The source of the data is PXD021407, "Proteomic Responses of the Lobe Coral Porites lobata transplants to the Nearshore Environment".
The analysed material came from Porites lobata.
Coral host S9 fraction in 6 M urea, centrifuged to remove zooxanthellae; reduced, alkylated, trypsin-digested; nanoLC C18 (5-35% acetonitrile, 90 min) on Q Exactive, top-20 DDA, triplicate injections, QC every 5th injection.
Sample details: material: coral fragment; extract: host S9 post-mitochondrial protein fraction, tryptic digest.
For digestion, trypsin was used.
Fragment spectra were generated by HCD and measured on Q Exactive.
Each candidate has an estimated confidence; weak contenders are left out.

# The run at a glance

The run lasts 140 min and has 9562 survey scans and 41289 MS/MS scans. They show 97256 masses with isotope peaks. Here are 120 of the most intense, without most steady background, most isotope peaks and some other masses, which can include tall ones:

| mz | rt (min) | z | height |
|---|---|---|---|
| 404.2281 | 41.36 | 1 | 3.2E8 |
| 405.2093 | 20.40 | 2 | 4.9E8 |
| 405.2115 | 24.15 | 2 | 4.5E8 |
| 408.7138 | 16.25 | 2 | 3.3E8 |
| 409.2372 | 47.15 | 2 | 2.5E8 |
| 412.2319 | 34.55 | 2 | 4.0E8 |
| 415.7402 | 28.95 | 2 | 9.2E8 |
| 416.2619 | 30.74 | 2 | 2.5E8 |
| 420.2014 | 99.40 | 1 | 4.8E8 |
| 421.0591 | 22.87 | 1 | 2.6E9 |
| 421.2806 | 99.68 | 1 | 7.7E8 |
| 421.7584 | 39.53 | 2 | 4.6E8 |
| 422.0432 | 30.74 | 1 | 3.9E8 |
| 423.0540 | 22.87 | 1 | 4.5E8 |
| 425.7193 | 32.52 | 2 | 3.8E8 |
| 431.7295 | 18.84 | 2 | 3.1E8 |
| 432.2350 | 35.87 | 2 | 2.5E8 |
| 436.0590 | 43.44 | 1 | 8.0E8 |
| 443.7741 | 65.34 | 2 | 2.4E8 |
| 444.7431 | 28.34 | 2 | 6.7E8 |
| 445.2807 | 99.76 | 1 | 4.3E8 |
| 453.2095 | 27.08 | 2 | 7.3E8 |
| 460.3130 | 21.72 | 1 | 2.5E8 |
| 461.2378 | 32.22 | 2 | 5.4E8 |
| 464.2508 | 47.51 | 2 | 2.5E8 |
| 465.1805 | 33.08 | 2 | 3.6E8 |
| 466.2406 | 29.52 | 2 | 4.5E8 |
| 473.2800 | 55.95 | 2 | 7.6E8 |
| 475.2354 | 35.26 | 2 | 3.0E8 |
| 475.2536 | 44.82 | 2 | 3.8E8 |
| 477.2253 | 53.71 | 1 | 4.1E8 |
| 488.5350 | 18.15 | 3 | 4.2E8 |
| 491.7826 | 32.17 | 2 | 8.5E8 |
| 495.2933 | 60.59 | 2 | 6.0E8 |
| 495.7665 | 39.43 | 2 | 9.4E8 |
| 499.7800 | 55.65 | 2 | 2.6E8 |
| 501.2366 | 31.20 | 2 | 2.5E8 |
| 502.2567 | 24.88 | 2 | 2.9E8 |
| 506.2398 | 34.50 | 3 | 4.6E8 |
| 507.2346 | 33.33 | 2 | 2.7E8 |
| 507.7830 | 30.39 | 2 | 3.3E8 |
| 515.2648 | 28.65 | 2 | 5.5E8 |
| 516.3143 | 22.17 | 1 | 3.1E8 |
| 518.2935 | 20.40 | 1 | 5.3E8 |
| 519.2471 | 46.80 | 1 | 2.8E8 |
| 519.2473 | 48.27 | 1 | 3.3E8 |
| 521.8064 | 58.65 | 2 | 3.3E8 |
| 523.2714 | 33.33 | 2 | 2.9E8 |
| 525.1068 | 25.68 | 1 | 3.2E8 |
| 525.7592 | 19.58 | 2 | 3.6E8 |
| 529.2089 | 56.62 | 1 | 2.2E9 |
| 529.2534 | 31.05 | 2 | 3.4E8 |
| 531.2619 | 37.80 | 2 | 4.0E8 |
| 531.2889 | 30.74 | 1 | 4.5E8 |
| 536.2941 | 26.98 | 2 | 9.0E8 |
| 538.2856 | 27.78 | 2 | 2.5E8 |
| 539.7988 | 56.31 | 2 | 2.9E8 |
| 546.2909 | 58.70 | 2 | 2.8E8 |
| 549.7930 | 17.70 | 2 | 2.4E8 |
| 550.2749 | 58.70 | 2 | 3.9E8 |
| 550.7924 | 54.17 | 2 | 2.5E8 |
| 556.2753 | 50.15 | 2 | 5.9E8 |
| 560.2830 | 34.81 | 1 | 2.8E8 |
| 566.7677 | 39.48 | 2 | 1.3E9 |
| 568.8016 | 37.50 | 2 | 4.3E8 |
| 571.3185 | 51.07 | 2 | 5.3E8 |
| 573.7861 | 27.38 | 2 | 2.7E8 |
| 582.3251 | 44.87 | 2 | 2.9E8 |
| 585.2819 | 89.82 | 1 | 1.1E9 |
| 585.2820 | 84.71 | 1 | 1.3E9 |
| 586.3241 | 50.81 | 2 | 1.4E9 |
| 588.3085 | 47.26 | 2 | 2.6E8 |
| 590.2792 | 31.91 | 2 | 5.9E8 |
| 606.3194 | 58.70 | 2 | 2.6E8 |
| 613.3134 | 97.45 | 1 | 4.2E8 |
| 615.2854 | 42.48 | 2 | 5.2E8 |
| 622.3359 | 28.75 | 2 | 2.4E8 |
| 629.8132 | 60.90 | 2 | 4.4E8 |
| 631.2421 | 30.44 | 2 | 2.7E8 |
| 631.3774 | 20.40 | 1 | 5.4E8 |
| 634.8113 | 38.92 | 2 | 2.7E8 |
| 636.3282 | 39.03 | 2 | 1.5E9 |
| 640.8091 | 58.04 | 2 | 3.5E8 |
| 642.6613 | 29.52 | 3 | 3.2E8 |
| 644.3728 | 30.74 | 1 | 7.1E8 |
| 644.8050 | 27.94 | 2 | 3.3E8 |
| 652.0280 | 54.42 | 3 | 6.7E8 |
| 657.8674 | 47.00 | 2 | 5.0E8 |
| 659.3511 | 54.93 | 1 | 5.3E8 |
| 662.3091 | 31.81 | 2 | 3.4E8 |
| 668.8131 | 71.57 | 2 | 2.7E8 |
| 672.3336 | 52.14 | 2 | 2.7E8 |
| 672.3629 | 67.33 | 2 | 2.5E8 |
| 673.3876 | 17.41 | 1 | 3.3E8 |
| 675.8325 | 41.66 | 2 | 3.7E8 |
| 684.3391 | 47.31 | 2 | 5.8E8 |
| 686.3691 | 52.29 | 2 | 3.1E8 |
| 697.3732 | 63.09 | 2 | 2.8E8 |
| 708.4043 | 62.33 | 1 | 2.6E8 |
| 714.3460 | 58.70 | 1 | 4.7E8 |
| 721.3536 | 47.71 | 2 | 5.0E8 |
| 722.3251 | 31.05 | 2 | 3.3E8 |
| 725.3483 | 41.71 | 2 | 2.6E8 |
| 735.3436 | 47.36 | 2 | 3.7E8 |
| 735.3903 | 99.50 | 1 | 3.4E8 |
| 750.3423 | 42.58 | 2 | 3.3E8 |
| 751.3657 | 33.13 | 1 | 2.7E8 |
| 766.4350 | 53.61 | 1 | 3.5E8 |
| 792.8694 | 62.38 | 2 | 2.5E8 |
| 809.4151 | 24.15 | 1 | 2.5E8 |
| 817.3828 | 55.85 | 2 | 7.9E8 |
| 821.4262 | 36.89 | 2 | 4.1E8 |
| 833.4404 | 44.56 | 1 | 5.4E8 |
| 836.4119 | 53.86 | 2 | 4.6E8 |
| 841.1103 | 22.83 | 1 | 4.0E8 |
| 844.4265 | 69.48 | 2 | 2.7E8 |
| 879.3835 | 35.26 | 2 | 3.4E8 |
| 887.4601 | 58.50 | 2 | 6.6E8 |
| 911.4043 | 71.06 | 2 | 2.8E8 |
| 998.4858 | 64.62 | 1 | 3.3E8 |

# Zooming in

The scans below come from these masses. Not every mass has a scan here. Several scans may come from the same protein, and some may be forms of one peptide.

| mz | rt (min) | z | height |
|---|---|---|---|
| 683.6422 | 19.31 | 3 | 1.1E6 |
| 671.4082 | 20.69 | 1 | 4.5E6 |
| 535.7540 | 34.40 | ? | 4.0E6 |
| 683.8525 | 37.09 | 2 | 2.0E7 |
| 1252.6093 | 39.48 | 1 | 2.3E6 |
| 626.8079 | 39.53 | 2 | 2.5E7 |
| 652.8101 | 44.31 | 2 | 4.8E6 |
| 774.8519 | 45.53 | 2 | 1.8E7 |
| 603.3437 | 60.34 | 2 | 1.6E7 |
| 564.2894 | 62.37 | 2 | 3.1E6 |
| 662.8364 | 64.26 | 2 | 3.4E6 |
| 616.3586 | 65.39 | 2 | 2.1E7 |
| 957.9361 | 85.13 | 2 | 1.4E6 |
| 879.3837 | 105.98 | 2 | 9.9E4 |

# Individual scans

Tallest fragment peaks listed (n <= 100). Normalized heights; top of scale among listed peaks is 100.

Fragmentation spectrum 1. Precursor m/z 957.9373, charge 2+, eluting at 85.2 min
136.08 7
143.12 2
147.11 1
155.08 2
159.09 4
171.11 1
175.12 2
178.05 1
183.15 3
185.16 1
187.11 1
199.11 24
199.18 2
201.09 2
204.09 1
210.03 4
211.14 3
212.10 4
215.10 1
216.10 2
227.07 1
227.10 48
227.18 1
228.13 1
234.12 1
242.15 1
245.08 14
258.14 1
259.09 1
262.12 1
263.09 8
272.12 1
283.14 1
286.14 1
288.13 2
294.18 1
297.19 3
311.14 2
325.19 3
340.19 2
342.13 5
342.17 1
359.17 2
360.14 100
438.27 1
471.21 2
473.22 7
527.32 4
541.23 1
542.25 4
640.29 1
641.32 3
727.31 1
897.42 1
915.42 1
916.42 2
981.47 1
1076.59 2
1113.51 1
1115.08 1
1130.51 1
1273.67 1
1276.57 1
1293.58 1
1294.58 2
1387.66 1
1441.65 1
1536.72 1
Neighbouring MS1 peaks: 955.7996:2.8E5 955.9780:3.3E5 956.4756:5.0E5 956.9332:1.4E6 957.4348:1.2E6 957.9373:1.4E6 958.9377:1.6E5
Fragment ions:
- 263.09: y2
- 360.14: y3
- 473.22: y4
- 215.10: b2
- 272.12: b3
- 915.42: b9
- 1130.51: b11
- 1293.58: b12
- 245.08: y2-H2O
- 342.13: y3-H2O
- 640.29: b7-H2O
- 897.42: b9-H2O
- 187.11: a2
- 143.12: int(GI-CO)
- 171.11: int(GI)
- 183.15: int(LP-CO)
- 199.11: int(PE-CO)
- 211.14: int(LP)
- 216.10: int(SQ)
- 227.10: int(PE)
- 283.14: int(YF-CO)
- 286.14: int(DGI)
- 288.13: int(TW)
- 311.14: int(YF)
- 340.19: int(LPE)
- 359.17: int(TWA)
- 136.08: immonium Y
- 159.09: immonium W
- 916.42: b9 iso1
- 1294.58: b12 iso1
Candidates, best first:
#1 VDGIDGTWASQYFLPED as its M+2 isotope 0.99

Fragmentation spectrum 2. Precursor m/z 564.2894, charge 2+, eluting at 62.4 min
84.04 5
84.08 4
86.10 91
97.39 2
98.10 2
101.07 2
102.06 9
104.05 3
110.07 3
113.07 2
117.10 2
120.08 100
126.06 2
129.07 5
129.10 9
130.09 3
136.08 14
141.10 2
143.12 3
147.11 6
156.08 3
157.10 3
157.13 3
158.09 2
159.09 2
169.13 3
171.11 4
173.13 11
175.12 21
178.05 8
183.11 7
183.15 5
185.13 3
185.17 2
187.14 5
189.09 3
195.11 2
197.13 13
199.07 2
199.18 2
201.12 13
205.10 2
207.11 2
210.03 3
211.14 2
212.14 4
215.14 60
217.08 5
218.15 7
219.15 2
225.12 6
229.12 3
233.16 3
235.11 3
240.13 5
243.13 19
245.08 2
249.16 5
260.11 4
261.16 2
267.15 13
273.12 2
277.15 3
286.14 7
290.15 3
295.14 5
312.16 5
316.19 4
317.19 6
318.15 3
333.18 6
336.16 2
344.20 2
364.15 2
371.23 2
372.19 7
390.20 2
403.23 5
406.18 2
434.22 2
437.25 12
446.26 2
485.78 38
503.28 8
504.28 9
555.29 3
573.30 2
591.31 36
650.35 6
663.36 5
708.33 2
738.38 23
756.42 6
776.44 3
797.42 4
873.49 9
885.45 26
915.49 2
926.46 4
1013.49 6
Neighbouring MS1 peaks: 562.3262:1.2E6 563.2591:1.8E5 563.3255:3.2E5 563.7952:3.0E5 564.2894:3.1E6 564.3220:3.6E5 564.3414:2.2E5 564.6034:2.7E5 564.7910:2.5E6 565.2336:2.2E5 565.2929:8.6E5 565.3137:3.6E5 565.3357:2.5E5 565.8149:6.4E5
Fragment ions:
- 175.12: y1
- 290.15: y2
- 403.23: y3
- 504.28: y4
- 591.31: y5
- 738.38: y6
- 885.45: y7
- 243.13: b2
- 390.20: b3
- 158.09: y1-NH3
- 273.12: y2-NH3
- 573.30: y5-H2O
- 434.22: y7-H2O²⁺
- 225.12: b2-H2O
- 372.19: b3-H2O
- 102.06: a1
- 215.14: a2
- 555.29: precursor-H2O²⁺
- 189.09: int(ST)
- 207.11: int(FS-CO)
- 229.12: int(ID)
- 233.16: int(IF-CO)
- 235.11: int(FS)
- 261.16: int(IF)
- 267.15: int(FF-CO)
- 295.14: int(FF)
- 318.15: int(FST-H2O)
- 336.16: int(FST)
- 84.04: immonium E-H2O
- 86.10: immonium L/I
- 120.08: immonium F
Candidates, best first:
#1 EIFFSTIDR 0.99
Likely interfering peptide: ISEFFGIDAK/2 at m/z 563.79, with y1 147.11, b2 201.12, y2 218.15, y3 333.18, y4 446.26, y5 503.28, y6 650.35, y7 797.42, y8 926.46, y9 1013.49

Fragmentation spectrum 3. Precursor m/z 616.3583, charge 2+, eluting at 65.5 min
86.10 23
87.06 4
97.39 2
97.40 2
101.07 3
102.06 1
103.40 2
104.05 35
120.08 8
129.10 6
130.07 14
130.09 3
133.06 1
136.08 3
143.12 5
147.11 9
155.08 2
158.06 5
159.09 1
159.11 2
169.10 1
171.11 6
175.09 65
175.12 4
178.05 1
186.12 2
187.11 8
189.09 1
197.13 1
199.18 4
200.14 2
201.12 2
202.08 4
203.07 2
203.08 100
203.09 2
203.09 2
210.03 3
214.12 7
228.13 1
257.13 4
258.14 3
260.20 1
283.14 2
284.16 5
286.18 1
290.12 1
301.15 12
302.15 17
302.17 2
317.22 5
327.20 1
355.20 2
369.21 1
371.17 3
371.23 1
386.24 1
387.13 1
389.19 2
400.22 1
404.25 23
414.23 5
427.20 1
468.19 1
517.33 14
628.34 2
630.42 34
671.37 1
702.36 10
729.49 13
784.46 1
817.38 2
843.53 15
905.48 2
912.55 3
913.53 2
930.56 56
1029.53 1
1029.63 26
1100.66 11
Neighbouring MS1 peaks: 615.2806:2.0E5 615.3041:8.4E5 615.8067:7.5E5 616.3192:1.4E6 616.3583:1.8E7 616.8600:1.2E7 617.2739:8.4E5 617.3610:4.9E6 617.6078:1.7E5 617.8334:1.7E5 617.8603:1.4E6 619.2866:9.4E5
Fragment ions:
- 147.11: y1
- 260.20: y2
- 317.22: y3
- 404.25: y4
- 517.33: y5
- 630.42: y6
- 729.49: y7
- 843.53: y8
- 930.56: y9
- 1029.63: y10
- 1100.66: y11
- 203.08: b2
- 302.15: b3
- 389.19: b4
- 129.10: y1-H2O
- 130.09: y1-NH3
- 386.24: y4-H2O
- 912.55: y9-H2O
- 913.53: y9-NH3
- 371.17: b4-H2O
- 175.09: a2
- 143.12: int(AV-CO)
- 159.11: int(VS-CO)
- 169.10: int(VS-H2O)
- 171.11: int(AV)
- 186.12: int(NV-CO)
- 187.11: int(VS)
- 201.12: int(IS)
- 202.08: int(SN)
- 214.12: int(NV)
- 258.14: int(AVS)
- 283.14: int(VSN-H2O)
- 301.15: int(VSN)
- 327.20: int(NVL)
- 371.23: int(LISG)
- 400.22: int(VSNV)
- 414.23: int(SNVL)
- 86.10: immonium L/I
- 87.06: immonium N
- 104.05: immonium M
Candidates, best first:
#1 MAVSNVLISGLK 0.99

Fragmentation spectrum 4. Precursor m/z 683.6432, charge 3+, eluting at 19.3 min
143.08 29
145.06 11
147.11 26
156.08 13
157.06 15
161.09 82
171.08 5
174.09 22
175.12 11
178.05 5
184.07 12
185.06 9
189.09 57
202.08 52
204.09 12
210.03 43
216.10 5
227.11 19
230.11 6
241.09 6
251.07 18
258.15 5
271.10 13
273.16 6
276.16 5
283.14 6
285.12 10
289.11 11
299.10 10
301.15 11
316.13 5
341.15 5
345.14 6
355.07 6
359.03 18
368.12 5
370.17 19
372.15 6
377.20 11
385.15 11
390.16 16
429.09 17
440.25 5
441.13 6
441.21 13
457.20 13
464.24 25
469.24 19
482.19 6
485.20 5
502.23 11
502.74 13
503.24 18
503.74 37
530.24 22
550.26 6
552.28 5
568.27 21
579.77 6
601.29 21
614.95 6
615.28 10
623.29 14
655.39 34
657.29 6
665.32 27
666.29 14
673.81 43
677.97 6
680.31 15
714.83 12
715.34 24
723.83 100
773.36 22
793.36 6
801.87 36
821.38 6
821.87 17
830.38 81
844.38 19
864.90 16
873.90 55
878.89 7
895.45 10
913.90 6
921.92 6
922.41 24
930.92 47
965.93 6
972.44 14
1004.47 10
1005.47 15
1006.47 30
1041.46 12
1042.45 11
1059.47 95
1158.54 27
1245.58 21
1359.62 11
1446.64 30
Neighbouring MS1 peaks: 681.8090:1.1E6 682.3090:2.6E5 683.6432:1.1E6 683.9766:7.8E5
Fragment ions:
- 147.11: y1
- 276.16: y2
- 377.20: y3
- 464.24: y4
- 601.29: y5
- 301.15: y5²⁺
- 715.34: y6
- 844.38: y7
- 972.44: y8
- 1059.47: y9
- 530.24: y9²⁺
- 1158.54: y10
- 579.77: y10²⁺
- 1245.58: y11
- 623.29: y11²⁺
- 1359.62: y12
- 680.31: y12²⁺
- 1446.64: y13
- 723.83: y13²⁺
- 773.36: y14²⁺
- 801.87: y15²⁺
- 830.38: y16²⁺
- 873.90: y17²⁺
- 930.92: y18²⁺
- 189.09: b2
- 390.16: b4
- 258.15: y2-H2O
- 1041.46: y9-H2O
- 1042.45: y9-NH3
- 714.83: y13-H2O²⁺
- 821.38: y16-H2O²⁺
- 821.87: y16-NH3²⁺
- 864.90: y17-H2O²⁺
- 921.92: y18-H2O²⁺
- 922.41: y18-NH3²⁺
- 965.93: y19-NH3²⁺
- 171.08: b2-H2O
- 285.12: b3-H2O
- 372.15: b4-H2O
- 161.09: a2
- 677.97: precursor-NH3³⁺
- 145.06: int(SG)
- 174.09: int(SN-CO)
- 184.07: int(SN-H2O)
- 202.08: int(SN)
- 216.10: int(SQ)
- 271.10: int(SNS-H2O)
- 289.11: int(SNS)
- 316.13: int(NSGG)
- 345.14: int(SQE)
Candidates, best first:
#1 TSNSGGVSNSVSQENHSTEK 0.99

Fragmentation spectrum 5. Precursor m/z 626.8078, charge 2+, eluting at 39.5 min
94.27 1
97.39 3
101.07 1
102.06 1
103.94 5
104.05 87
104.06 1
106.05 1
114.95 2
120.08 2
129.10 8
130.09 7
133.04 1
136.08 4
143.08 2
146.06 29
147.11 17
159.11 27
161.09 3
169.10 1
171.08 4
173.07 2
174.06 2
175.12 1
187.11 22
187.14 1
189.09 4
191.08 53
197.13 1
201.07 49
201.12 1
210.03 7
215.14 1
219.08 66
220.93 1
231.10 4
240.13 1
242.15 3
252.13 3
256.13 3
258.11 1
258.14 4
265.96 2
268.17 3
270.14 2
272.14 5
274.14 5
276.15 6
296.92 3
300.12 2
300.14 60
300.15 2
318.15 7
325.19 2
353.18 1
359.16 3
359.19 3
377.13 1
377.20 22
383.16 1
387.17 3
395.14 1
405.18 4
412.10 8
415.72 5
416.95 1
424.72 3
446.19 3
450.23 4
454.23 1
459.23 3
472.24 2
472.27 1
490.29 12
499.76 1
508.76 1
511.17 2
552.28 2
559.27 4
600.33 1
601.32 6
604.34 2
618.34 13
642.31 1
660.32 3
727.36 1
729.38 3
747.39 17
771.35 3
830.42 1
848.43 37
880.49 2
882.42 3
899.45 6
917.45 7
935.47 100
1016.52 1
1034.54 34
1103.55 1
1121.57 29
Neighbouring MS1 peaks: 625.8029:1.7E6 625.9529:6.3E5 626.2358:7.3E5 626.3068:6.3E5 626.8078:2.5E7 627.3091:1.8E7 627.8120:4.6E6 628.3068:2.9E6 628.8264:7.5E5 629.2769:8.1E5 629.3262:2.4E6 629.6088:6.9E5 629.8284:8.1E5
Fragment ions:
- 147.11: y1
- 276.15: y2
- 377.20: y3
- 490.29: y4
- 618.34: y5
- 747.39: y6
- 848.43: y7
- 424.72: y7²⁺
- 935.47: y8
- 1034.54: y9
- 1121.57: y10
- 219.08: b2
- 318.15: b3
- 405.18: b4
- 129.10: y1-H2O
- 130.09: y1-NH3
- 258.14: y2-H2O
- 359.19: y3-H2O
- 472.27: y4-H2O
- 600.33: y5-H2O
- 601.32: y5-NH3
- 729.38: y6-H2O
- 830.42: y7-H2O
- 415.72: y7-H2O²⁺
- 917.45: y8-H2O
- 459.23: y8-H2O²⁺
- 1016.52: y9-H2O
- 508.76: y9-H2O²⁺
- 1103.55: y10-H2O
- 552.28: y10-H2O²⁺
- 201.07: b2-H2O
- 300.14: b3-H2O
- 387.17: b4-H2O
- 191.08: a2
- 159.11: int(SV-CO)
- 161.09: int(ST-CO)
- 169.10: int(SV-H2O)
- 171.08: int(ST-H2O)
- 187.11: int(SV)
- 187.14: int(LT-CO)
- 189.09: int(ST)
- 197.13: int(LT-H2O)
- 215.14: int(LT)
- 231.10: int(TE)
- 242.15: int(QL)
- 256.13: int(SVS-H2O)
- 258.11: int(EQ)
- 274.14: int(SVS)
- 359.16: int(TEQ)
- 446.19: int(STEQ)
- 472.24: int(TEQL)
- 101.07: immonium Q
- 102.06: immonium E
- 104.05: immonium M
Candidates, best first:
#1 MSVSTEQLTEK 0.99

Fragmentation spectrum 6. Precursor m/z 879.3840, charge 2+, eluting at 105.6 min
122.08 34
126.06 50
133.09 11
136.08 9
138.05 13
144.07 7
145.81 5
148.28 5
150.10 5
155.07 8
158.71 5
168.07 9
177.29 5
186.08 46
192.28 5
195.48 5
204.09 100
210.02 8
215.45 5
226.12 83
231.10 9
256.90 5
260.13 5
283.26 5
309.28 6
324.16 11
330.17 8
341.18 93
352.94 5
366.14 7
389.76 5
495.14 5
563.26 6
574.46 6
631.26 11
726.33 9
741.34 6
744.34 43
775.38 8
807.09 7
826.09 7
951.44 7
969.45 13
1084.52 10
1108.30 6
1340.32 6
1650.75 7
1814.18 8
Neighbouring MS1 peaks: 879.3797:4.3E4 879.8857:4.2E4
Fragment ions: no ion series assigned
Candidates, best first: not identified

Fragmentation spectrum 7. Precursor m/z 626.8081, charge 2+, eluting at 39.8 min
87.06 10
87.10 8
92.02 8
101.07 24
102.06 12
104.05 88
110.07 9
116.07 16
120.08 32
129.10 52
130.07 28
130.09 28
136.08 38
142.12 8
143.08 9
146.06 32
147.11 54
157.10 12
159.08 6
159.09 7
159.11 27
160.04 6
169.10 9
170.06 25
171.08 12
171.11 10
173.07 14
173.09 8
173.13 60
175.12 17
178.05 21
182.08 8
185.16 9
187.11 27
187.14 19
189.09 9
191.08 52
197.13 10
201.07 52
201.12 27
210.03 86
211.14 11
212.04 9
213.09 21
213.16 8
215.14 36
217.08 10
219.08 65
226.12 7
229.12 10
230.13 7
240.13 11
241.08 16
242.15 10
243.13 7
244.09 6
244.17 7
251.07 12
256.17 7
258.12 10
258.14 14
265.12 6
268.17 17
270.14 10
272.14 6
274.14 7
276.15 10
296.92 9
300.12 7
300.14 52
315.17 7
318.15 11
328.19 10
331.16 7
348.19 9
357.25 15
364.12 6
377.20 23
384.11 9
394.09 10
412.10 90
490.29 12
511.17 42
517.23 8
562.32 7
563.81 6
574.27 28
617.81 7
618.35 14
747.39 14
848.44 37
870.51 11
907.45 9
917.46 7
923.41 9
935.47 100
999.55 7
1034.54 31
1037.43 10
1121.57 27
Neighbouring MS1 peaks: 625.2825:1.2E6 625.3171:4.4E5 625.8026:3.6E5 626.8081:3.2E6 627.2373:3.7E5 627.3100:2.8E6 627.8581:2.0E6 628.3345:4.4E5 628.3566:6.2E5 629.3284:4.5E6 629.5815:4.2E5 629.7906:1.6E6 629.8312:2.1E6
Same precursor as scan 5 and at about the same time. Recurring here: scan 5's y3, y4, y5, y6, y7, y8, y9 and y10.
Fragment ions:
- 147.11: y1
- 276.15: y2
- 377.20: y3
- 490.29: y4
- 618.35: y5
- 747.39: y6
- 848.44: y7
- 935.47: y8
- 1034.54: y9
- 1121.57: y10
- 219.08: b2
- 318.15: b3
- 129.10: y1-H2O
- 130.09: y1-NH3
- 258.14: y2-H2O
- 917.46: y8-H2O
- 201.07: b2-H2O
- 300.14: b3-H2O
- 191.08: a2
- 274.14: int(SVS)
- 101.07: immonium Q
- 102.06: immonium E
- 104.05: immonium M
Candidates, best first:
#1 MSVSTEQLTEK 0.99

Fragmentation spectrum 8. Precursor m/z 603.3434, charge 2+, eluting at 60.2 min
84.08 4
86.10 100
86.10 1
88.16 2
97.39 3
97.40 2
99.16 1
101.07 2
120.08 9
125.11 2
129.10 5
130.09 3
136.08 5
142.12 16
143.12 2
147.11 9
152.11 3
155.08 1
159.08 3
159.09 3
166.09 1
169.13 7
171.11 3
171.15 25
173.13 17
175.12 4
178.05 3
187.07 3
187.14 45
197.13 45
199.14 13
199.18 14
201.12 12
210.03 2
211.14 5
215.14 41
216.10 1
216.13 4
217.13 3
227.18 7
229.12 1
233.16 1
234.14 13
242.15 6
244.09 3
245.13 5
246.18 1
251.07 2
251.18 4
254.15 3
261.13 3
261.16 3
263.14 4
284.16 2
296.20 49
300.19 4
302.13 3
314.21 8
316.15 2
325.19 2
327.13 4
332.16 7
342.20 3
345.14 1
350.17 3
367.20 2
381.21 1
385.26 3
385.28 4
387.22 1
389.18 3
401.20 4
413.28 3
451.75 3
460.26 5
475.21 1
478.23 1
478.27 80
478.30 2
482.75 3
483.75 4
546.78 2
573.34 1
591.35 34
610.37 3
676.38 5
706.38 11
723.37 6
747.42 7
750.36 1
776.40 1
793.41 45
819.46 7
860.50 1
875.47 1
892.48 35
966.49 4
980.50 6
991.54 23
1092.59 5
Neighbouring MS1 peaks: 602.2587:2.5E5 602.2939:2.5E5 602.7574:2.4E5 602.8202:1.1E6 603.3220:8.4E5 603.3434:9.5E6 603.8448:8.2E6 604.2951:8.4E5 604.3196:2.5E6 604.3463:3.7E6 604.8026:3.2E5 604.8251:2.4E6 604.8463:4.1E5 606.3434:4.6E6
Fragment ions:
- 147.11: y1
- 234.14: y2
- 381.21: y3
- 478.27: y4
- 591.35: y5
- 706.38: y6
- 793.41: y7
- 892.48: y8
- 991.54: y9
- 1092.59: y10
- 215.14: b2
- 314.21: b3
- 413.28: b4
- 129.10: y1-H2O
- 130.09: y1-NH3
- 216.13: y2-H2O
- 460.26: y4-H2O
- 573.34: y5-H2O
- 197.13: b2-H2O
- 296.20: b3-H2O
- 187.14: a2
- 385.28: a4
- 171.15: int(VV-CO)
- 173.13: int(TV-CO)
- 199.14: int(VV)
- 201.12: int(TV)
- 211.14: int(IP)
- 217.13: int(PF-CO)
- 229.12: int(DI)
- 245.13: int(PF)
- 300.19: int(TVV)
- 302.13: int(VSD)
- 316.15: int(SDI)
- 332.16: int(PFS)
- 387.22: int(TVVS)
- 401.20: int(VVSD)
- 84.08: immonium K-NH3
- 86.10: immonium L/I
- 120.08: immonium F
Candidates, best first:
#1 ITVVSDIPFSK 0.99
Likely interfering peptide: DAGTIAGLTVMR/2 at m/z 602.82, with y1 175.12, b2 187.07, b3 244.09, b4 345.14, y6 676.38, y7 747.42

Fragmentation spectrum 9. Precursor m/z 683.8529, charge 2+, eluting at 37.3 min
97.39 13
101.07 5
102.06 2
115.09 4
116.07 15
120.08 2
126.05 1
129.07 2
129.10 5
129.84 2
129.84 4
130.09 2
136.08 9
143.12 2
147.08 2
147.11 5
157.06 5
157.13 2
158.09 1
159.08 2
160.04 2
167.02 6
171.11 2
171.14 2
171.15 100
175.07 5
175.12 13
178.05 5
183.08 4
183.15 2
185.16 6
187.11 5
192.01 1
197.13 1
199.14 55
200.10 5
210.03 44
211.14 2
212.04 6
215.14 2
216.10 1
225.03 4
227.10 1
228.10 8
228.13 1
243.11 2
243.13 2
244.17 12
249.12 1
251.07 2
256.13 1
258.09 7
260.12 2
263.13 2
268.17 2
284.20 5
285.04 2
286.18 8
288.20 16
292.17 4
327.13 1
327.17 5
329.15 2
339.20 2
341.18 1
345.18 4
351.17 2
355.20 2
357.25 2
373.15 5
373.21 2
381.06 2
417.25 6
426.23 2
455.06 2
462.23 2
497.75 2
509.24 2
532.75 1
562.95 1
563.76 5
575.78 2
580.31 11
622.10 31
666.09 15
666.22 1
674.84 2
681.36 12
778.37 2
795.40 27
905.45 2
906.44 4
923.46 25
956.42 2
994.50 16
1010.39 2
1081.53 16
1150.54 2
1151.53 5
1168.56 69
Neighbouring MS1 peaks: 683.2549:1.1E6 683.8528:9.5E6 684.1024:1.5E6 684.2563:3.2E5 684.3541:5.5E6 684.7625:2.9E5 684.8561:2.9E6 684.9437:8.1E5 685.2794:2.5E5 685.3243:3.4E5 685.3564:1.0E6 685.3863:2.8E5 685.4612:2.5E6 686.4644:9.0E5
Fragment ions:
- 175.12: y1
- 288.20: y2
- 417.25: y3
- 580.31: y4
- 681.36: y5
- 795.40: y6
- 923.46: y7
- 462.23: y7²⁺
- 994.50: y8
- 497.75: y8²⁺
- 1081.53: y9
- 1168.56: y10
- 199.14: b2
- 286.18: b3
- 373.21: b4
- 158.09: y1-NH3
- 778.37: y6-NH3
- 905.45: y7-H2O
- 906.44: y7-NH3
- 532.75: y9-NH3²⁺
- 1150.54: y10-H2O
- 1151.53: y10-NH3
- 575.78: y10-H2O²⁺
- 268.17: b3-H2O
- 355.20: b4-H2O
- 426.23: b5-H2O
- 171.15: a2
- 674.84: precursor-H2O²⁺
- 147.08: int(SS-CO)
- 157.06: int(SS-H2O)
- 159.08: int(SA)
- 175.07: int(SS)
- 187.11: int(VS)
- 200.10: int(AQ)
- 215.14: int(EL-CO)
- 216.10: int(NT)
- 243.11: int(QN)
- 243.13: int(EL)
- 345.18: int(VSSA)
- 101.07: immonium Q
- 102.06: immonium E
- 136.08: immonium Y
Candidates, best first:
#1 VVSSAQNTYELR 0.99

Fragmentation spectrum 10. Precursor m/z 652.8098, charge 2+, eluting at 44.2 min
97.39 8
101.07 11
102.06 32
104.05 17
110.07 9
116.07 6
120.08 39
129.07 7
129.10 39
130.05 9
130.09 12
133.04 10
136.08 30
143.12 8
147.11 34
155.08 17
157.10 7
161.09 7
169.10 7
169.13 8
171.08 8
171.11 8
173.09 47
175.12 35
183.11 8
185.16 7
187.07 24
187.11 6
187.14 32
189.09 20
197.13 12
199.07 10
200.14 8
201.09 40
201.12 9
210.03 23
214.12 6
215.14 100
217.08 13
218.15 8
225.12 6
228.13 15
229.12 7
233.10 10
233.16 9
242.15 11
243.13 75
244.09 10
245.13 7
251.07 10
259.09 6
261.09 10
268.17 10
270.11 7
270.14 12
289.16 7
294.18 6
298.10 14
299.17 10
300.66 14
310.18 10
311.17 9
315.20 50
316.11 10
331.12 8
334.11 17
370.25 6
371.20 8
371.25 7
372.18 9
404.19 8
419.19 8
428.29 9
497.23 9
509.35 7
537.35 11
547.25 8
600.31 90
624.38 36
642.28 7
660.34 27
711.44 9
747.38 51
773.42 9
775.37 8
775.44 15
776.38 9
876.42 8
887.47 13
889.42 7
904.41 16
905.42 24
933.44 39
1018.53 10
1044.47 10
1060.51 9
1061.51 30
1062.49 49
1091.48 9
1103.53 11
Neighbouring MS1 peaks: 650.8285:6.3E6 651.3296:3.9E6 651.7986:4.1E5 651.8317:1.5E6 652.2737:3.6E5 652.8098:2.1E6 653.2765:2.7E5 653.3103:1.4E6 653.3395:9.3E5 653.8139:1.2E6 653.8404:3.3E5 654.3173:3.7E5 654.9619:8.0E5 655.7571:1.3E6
Fragment ions:
- 175.12: y1
- 404.19: y3
- 600.31: y5
- 300.66: y5²⁺
- 747.38: y6
- 876.42: y7
- 933.44: y8
- 1062.49: y9
- 243.13: b2
- 372.18: b3
- 1044.47: y9-H2O
- 225.12: b2-H2O
- 215.14: a2
- 298.10: int(EEG-H2O)
- 311.17: int(PVN)
- 316.11: int(EEG)
- 102.06: immonium E
- 120.08: immonium F
Candidates, best first:
#1 LEEGEFPVNDR 0.98

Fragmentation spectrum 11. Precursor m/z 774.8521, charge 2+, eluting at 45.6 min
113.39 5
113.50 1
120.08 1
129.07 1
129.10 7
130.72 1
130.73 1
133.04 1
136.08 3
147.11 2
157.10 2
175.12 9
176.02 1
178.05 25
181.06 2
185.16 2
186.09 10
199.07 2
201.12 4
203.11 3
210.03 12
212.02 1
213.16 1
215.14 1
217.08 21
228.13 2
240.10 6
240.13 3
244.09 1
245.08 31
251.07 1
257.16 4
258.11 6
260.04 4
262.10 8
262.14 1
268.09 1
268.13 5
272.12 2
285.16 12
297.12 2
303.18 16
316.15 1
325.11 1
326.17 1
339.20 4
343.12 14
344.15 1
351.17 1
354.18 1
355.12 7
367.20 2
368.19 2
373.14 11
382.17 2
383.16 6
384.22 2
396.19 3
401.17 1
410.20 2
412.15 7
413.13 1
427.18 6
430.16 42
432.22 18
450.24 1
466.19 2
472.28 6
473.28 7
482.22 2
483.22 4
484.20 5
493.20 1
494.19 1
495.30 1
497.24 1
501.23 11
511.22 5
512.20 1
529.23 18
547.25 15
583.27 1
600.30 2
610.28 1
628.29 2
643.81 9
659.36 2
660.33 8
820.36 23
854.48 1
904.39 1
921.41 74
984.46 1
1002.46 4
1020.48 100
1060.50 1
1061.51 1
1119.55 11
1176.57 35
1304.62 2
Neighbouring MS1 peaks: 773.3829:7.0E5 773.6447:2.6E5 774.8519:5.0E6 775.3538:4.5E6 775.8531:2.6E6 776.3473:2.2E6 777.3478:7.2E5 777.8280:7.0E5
Fragment ions:
- 175.12: y1
- 303.18: y2
- 432.22: y3
- 547.25: y4
- 660.33: y5
- 820.36: y6
- 921.41: y7
- 1020.48: y8
- 1119.55: y9
- 1176.57: y10
- 1304.62: y11
- 245.08: b2
- 373.14: b3
- 430.16: b4
- 529.23: b5
- 628.29: b6
- 1002.46: b9
- 904.39: y7-NH3
- 643.81: y11-H2O²⁺
- 355.12: b3-H2O
- 412.15: b4-H2O
- 413.13: b4-NH3
- 511.22: b5-H2O
- 512.20: b5-NH3
- 610.28: b6-H2O
- 217.08: a2
- 501.23: a5
- 600.30: a6
- 129.10: int(GV-CO)
- 157.10: int(GV)
- 186.09: int(QG)
- 201.12: int(VT)
- 240.10: int(EQ-H2O)
- 258.11: int(EQ)
- 285.16: int(QGV)
- 384.22: int(QGVV)
- 133.04: immonium C(cam)
Candidates, best first:
#1 DEQGVVTC(+57.02)LDEQR 0.99

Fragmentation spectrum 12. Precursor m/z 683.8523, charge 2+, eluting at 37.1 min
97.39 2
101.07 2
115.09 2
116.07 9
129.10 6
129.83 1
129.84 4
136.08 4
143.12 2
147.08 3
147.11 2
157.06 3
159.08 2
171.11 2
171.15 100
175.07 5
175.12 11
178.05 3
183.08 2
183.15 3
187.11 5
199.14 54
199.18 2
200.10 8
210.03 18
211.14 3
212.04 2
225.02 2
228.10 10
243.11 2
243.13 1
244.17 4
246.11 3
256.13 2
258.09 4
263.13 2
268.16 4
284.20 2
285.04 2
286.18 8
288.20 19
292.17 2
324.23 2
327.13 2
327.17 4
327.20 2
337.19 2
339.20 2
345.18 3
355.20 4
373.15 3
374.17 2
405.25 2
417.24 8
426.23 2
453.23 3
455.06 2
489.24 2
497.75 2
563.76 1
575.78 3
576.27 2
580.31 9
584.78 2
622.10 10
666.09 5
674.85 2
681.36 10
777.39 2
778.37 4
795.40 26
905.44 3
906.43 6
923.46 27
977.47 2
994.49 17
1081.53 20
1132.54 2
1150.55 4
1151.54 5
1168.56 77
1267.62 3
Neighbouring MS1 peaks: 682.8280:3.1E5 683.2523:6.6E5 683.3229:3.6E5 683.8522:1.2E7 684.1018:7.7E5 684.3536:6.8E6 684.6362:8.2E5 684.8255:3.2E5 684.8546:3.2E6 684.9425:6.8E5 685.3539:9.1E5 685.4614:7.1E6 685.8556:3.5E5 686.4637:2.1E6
Same precursor as scan 9 and at about the same time. The peaks in common include that scan's y4, y5, y6, y7, y8, y8²⁺, y9 and y10.
Fragment ions:
- 175.12: y1
- 288.20: y2
- 417.24: y3
- 580.31: y4
- 681.36: y5
- 795.40: y6
- 923.46: y7
- 994.49: y8
- 497.75: y8²⁺
- 1081.53: y9
- 1168.56: y10
- 584.78: y10²⁺
- 1267.62: y11
- 199.14: b2
- 286.18: b3
- 777.39: y6-H2O
- 778.37: y6-NH3
- 905.44: y7-H2O
- 906.43: y7-NH3
- 453.23: y7-H2O²⁺
- 977.47: y8-NH3
- 489.24: y8-NH3²⁺
- 1150.55: y10-H2O
- 1151.54: y10-NH3
- 575.78: y10-H2O²⁺
- 576.27: y10-NH3²⁺
- 268.16: b3-H2O
- 355.20: b4-H2O
- 426.23: b5-H2O
- 171.15: a2
- 674.85: precursor-H2O²⁺
- 147.08: int(SS-CO)
- 157.06: int(SS-H2O)
- 159.08: int(SA)
- 175.07: int(SS)
- 187.11: int(VS)
- 200.10: int(AQ)
- 228.10: int(SSA-H2O)
- 243.11: int(QN)
- 243.13: int(EL)
- 246.11: int(SSA)
- 345.18: int(VSSA)
- 374.17: int(SSAQ)
- 101.07: immonium Q
- 136.08: immonium Y
Candidates, best first:
#1 VVSSAQNTYELR 0.99

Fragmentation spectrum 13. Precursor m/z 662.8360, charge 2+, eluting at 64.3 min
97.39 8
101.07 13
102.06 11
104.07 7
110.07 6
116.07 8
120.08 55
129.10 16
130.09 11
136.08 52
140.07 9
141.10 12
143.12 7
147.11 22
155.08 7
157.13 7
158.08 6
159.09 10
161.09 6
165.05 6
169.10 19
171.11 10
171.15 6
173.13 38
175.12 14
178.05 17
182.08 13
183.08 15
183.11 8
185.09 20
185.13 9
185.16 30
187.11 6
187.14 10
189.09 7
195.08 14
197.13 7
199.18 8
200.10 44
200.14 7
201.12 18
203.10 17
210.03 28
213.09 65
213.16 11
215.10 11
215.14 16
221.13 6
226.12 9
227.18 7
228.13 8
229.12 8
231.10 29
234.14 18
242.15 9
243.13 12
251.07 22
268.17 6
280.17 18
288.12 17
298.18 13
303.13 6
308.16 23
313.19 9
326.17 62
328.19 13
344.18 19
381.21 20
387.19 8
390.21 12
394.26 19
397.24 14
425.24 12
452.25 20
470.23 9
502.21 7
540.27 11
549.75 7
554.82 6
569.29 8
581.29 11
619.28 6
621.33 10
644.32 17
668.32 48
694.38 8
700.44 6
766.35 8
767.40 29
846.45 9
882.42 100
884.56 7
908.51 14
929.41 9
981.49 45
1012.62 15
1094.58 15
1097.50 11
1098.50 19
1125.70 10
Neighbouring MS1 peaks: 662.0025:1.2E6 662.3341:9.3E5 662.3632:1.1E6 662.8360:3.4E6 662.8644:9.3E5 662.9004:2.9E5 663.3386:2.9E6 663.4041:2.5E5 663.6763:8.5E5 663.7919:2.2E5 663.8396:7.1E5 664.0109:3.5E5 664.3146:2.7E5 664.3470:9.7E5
Fragment ions:
- 147.11: y1
- 234.14: y2
- 381.21: y3
- 452.25: y4
- 581.29: y5
- 668.32: y6
- 767.40: y7
- 882.42: y8
- 981.49: y9
- 1094.58: y10
- 231.10: b2
- 344.18: b3
- 129.10: y1-H2O
- 130.09: y1-NH3
- 213.09: b2-H2O
- 326.17: b3-H2O
- 425.24: b4-H2O
- 540.27: b5-H2O
- 102.06: a1
- 203.10: a2
- 288.12: int(SEA)
- 328.19: int(LVD)
- 387.19: int(VSEA)
- 120.08: immonium F
Candidates, best first:
#1 ETLVDVSEAFSK 0.99
Likely interfering peptide: TVTDAVVTVPAYFNDSQR/3 at m/z 661.67, with y1 175.12, b2 201.12, y3 390.21, y5 619.28, y6 766.35, y7 929.41, y9 1097.50

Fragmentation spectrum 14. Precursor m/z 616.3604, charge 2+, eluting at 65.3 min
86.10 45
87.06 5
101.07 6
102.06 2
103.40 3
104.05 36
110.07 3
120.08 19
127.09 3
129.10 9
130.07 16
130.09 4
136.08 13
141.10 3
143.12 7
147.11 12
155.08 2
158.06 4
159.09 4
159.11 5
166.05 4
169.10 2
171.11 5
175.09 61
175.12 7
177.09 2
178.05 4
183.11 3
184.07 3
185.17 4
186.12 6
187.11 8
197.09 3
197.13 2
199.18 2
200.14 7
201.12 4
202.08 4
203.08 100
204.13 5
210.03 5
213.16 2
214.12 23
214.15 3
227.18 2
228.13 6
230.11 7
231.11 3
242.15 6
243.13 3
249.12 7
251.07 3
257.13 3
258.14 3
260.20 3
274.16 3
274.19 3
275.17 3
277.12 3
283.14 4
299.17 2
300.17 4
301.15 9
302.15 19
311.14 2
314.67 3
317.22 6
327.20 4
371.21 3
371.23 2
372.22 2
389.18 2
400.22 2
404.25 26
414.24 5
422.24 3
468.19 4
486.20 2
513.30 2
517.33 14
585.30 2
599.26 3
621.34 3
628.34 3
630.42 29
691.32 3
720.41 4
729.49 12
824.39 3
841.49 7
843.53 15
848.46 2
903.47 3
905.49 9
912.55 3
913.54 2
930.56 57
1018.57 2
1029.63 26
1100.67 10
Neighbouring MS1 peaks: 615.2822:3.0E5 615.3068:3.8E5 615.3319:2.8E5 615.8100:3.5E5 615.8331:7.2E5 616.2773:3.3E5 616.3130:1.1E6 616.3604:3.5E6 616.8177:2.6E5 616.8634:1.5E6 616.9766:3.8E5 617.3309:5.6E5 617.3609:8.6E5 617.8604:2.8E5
Same precursor as scan 3 and at about the same time. Recurring here: that scan's y4, y5, y6, y7, y8, y9, y10 and y11.
Fragment ions:
- 147.11: y1
- 260.20: y2
- 317.22: y3
- 404.25: y4
- 517.33: y5
- 630.42: y6
- 729.49: y7
- 843.53: y8
- 930.56: y9
- 1029.63: y10
- 1100.67: y11
- 203.08: b2
- 302.15: b3
- 389.18: b4
- 129.10: y1-H2O
- 130.09: y1-NH3
- 912.55: y9-H2O
- 913.54: y9-NH3
- 486.20: b5-NH3
- 175.09: a2
- 274.16: a3
- 143.12: int(AV-CO)
- 159.11: int(VS-CO)
- 169.10: int(VS-H2O)
- 171.11: int(AV)
- 183.11: int(IS-H2O)
- 184.07: int(SN-H2O)
- 185.17: int(VL-CO)
- 186.12: int(NV-CO)
- 187.11: int(VS)
- 199.18: int(LI-CO)
- 201.12: int(IS)
- 202.08: int(SN)
- 213.16: int(VL)
- 214.12: int(NV)
- 227.18: int(LI)
- 258.14: int(AVS)
- 283.14: int(VSN-H2O)
- 301.15: int(VSN)
- 327.20: int(NVL)
- 371.23: int(LISG)
- 400.22: int(VSNV)
- 414.24: int(SNVL)
- 86.10: immonium L/I
- 87.06: immonium N
- 104.05: immonium M
Candidates, best first:
#1 MAVSNVLISGLK 0.99

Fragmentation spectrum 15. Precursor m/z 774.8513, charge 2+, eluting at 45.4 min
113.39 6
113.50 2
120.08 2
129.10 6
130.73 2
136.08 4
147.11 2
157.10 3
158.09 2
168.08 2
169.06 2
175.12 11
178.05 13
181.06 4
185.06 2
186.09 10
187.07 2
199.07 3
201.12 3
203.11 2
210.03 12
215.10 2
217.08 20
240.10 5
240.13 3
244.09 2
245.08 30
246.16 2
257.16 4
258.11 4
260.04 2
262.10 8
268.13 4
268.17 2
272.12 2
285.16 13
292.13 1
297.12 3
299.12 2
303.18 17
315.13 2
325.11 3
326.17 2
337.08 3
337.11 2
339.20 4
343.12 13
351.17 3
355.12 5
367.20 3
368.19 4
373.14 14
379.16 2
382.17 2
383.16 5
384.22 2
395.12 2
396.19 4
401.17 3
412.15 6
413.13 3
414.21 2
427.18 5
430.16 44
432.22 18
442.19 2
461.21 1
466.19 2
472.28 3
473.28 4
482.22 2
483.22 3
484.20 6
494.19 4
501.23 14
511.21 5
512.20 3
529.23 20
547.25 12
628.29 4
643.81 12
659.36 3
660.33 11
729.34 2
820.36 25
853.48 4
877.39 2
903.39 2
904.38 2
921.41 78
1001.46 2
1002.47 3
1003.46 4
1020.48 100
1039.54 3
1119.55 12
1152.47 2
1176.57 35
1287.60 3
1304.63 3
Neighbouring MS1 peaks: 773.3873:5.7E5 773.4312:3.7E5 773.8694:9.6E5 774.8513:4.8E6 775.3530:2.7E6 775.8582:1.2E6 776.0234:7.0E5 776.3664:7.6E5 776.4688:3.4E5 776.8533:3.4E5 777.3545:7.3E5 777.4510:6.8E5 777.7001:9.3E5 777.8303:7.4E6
The same precursor as scan 11 and at about the same time. The peaks in common include that scan's y4, y5, y6, y7, y8, y9, y10 and y11.
Fragment ions:
- 175.12: y1
- 303.18: y2
- 432.22: y3
- 547.25: y4
- 660.33: y5
- 820.36: y6
- 921.41: y7
- 461.21: y7²⁺
- 1020.48: y8
- 1119.55: y9
- 1176.57: y10
- 1304.63: y11
- 245.08: b2
- 373.14: b3
- 430.16: b4
- 529.23: b5
- 628.29: b6
- 729.34: b7
- 158.09: y1-NH3
- 414.21: y3-H2O
- 903.39: y7-H2O
- 904.38: y7-NH3
- 1003.46: y8-NH3
- 1287.60: y11-NH3
- 643.81: y11-H2O²⁺
- 355.12: b3-H2O
- 412.15: b4-H2O
- 413.13: b4-NH3
- 511.21: b5-H2O
- 512.20: b5-NH3
- 217.08: a2
- 501.23: a5
- 129.10: int(GV-CO)
- 157.10: int(GV)
- 186.09: int(QG)
- 201.12: int(VT)
- 240.10: int(EQ-H2O)
- 258.11: int(EQ)
- 285.16: int(QGV)
- 297.12: int(EQG-H2O)
- 315.13: int(EQG)
- 384.22: int(QGVV)
Candidates, best first:
#1 DEQGVVTC(+57.02)LDEQR 0.99

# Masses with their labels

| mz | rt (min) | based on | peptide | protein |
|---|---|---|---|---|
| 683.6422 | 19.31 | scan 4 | TSNSGGVSNSVSQENHSTEK | SUMO-activating enzyme subunit 1 (A0ABN8NMJ0) |
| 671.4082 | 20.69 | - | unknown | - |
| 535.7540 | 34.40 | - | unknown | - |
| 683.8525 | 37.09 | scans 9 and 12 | VVSSAQNTYELR | Large ribosomal subunit protein eL22 (A0ABN8N0L9) |
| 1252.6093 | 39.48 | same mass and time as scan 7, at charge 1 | MSVSTEQLTEK | SUMO-activating enzyme subunit 1 (A0ABN8NMJ0) |
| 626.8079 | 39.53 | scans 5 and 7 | MSVSTEQLTEK | SUMO-activating enzyme subunit 1 (A0ABN8NMJ0) |
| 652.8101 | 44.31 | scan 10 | LEEGEFPVNDR | Anoctamin (A0ABN8MW76) |
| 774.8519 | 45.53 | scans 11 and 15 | DEQGVVTC(+57.02)LDEQR | SUMO-activating enzyme subunit 1 (A0ABN8NMJ0) |
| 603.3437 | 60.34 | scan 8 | ITVVSDIPFSK | Large ribosomal subunit protein eL22 (A0ABN8N0L9) |
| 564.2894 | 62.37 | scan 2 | EIFFSTIDR | Anoctamin (A0ABN8MW76) |
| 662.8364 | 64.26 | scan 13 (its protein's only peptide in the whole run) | ETLVDVSEAFSK | Uncharacterized protein (A0ABN8NIZ1) (rests on one peptide) |
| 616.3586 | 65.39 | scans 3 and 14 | MAVSNVLISGLK | SUMO-activating enzyme subunit 1 (A0ABN8NMJ0) |
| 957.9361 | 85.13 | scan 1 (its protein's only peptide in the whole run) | VDGIDGTWASQYFLPED as its M+2 isotope | Uncharacterized protein (A0ABN8NIZ1) (rests on one peptide) |
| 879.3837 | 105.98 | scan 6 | unknown | - |

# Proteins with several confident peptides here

- Scans 1 and 13: 2 peptides of Uncharacterized protein (PLOB_00019547, A0ABN8NIZ1). These scans cover residues 149-160 and 221-237 of its 237 residues.
- Scans 2 and 10: 2 peptides of Anoctamin (PLOB_00035412, A0ABN8MW76). These scans cover residues 1055-1063 and 1107-1117 of its 1725 residues.
- Scans 3, 4, 5, 7, 11, 14 and 15: 4 peptides of SUMO-activating enzyme subunit 1 (PLOB_00023558, A0ABN8NMJ0). These scans cover residues 19-38, 74-85, 148-158 and 231-243 of its 295 residues.
- Scans 8, 9 and 12: 2 peptides of Large ribosomal subunit protein eL22 (PLOB_00039379, A0ABN8N0L9). These scans cover residues 61-71 and 93-104 of its 121 residues.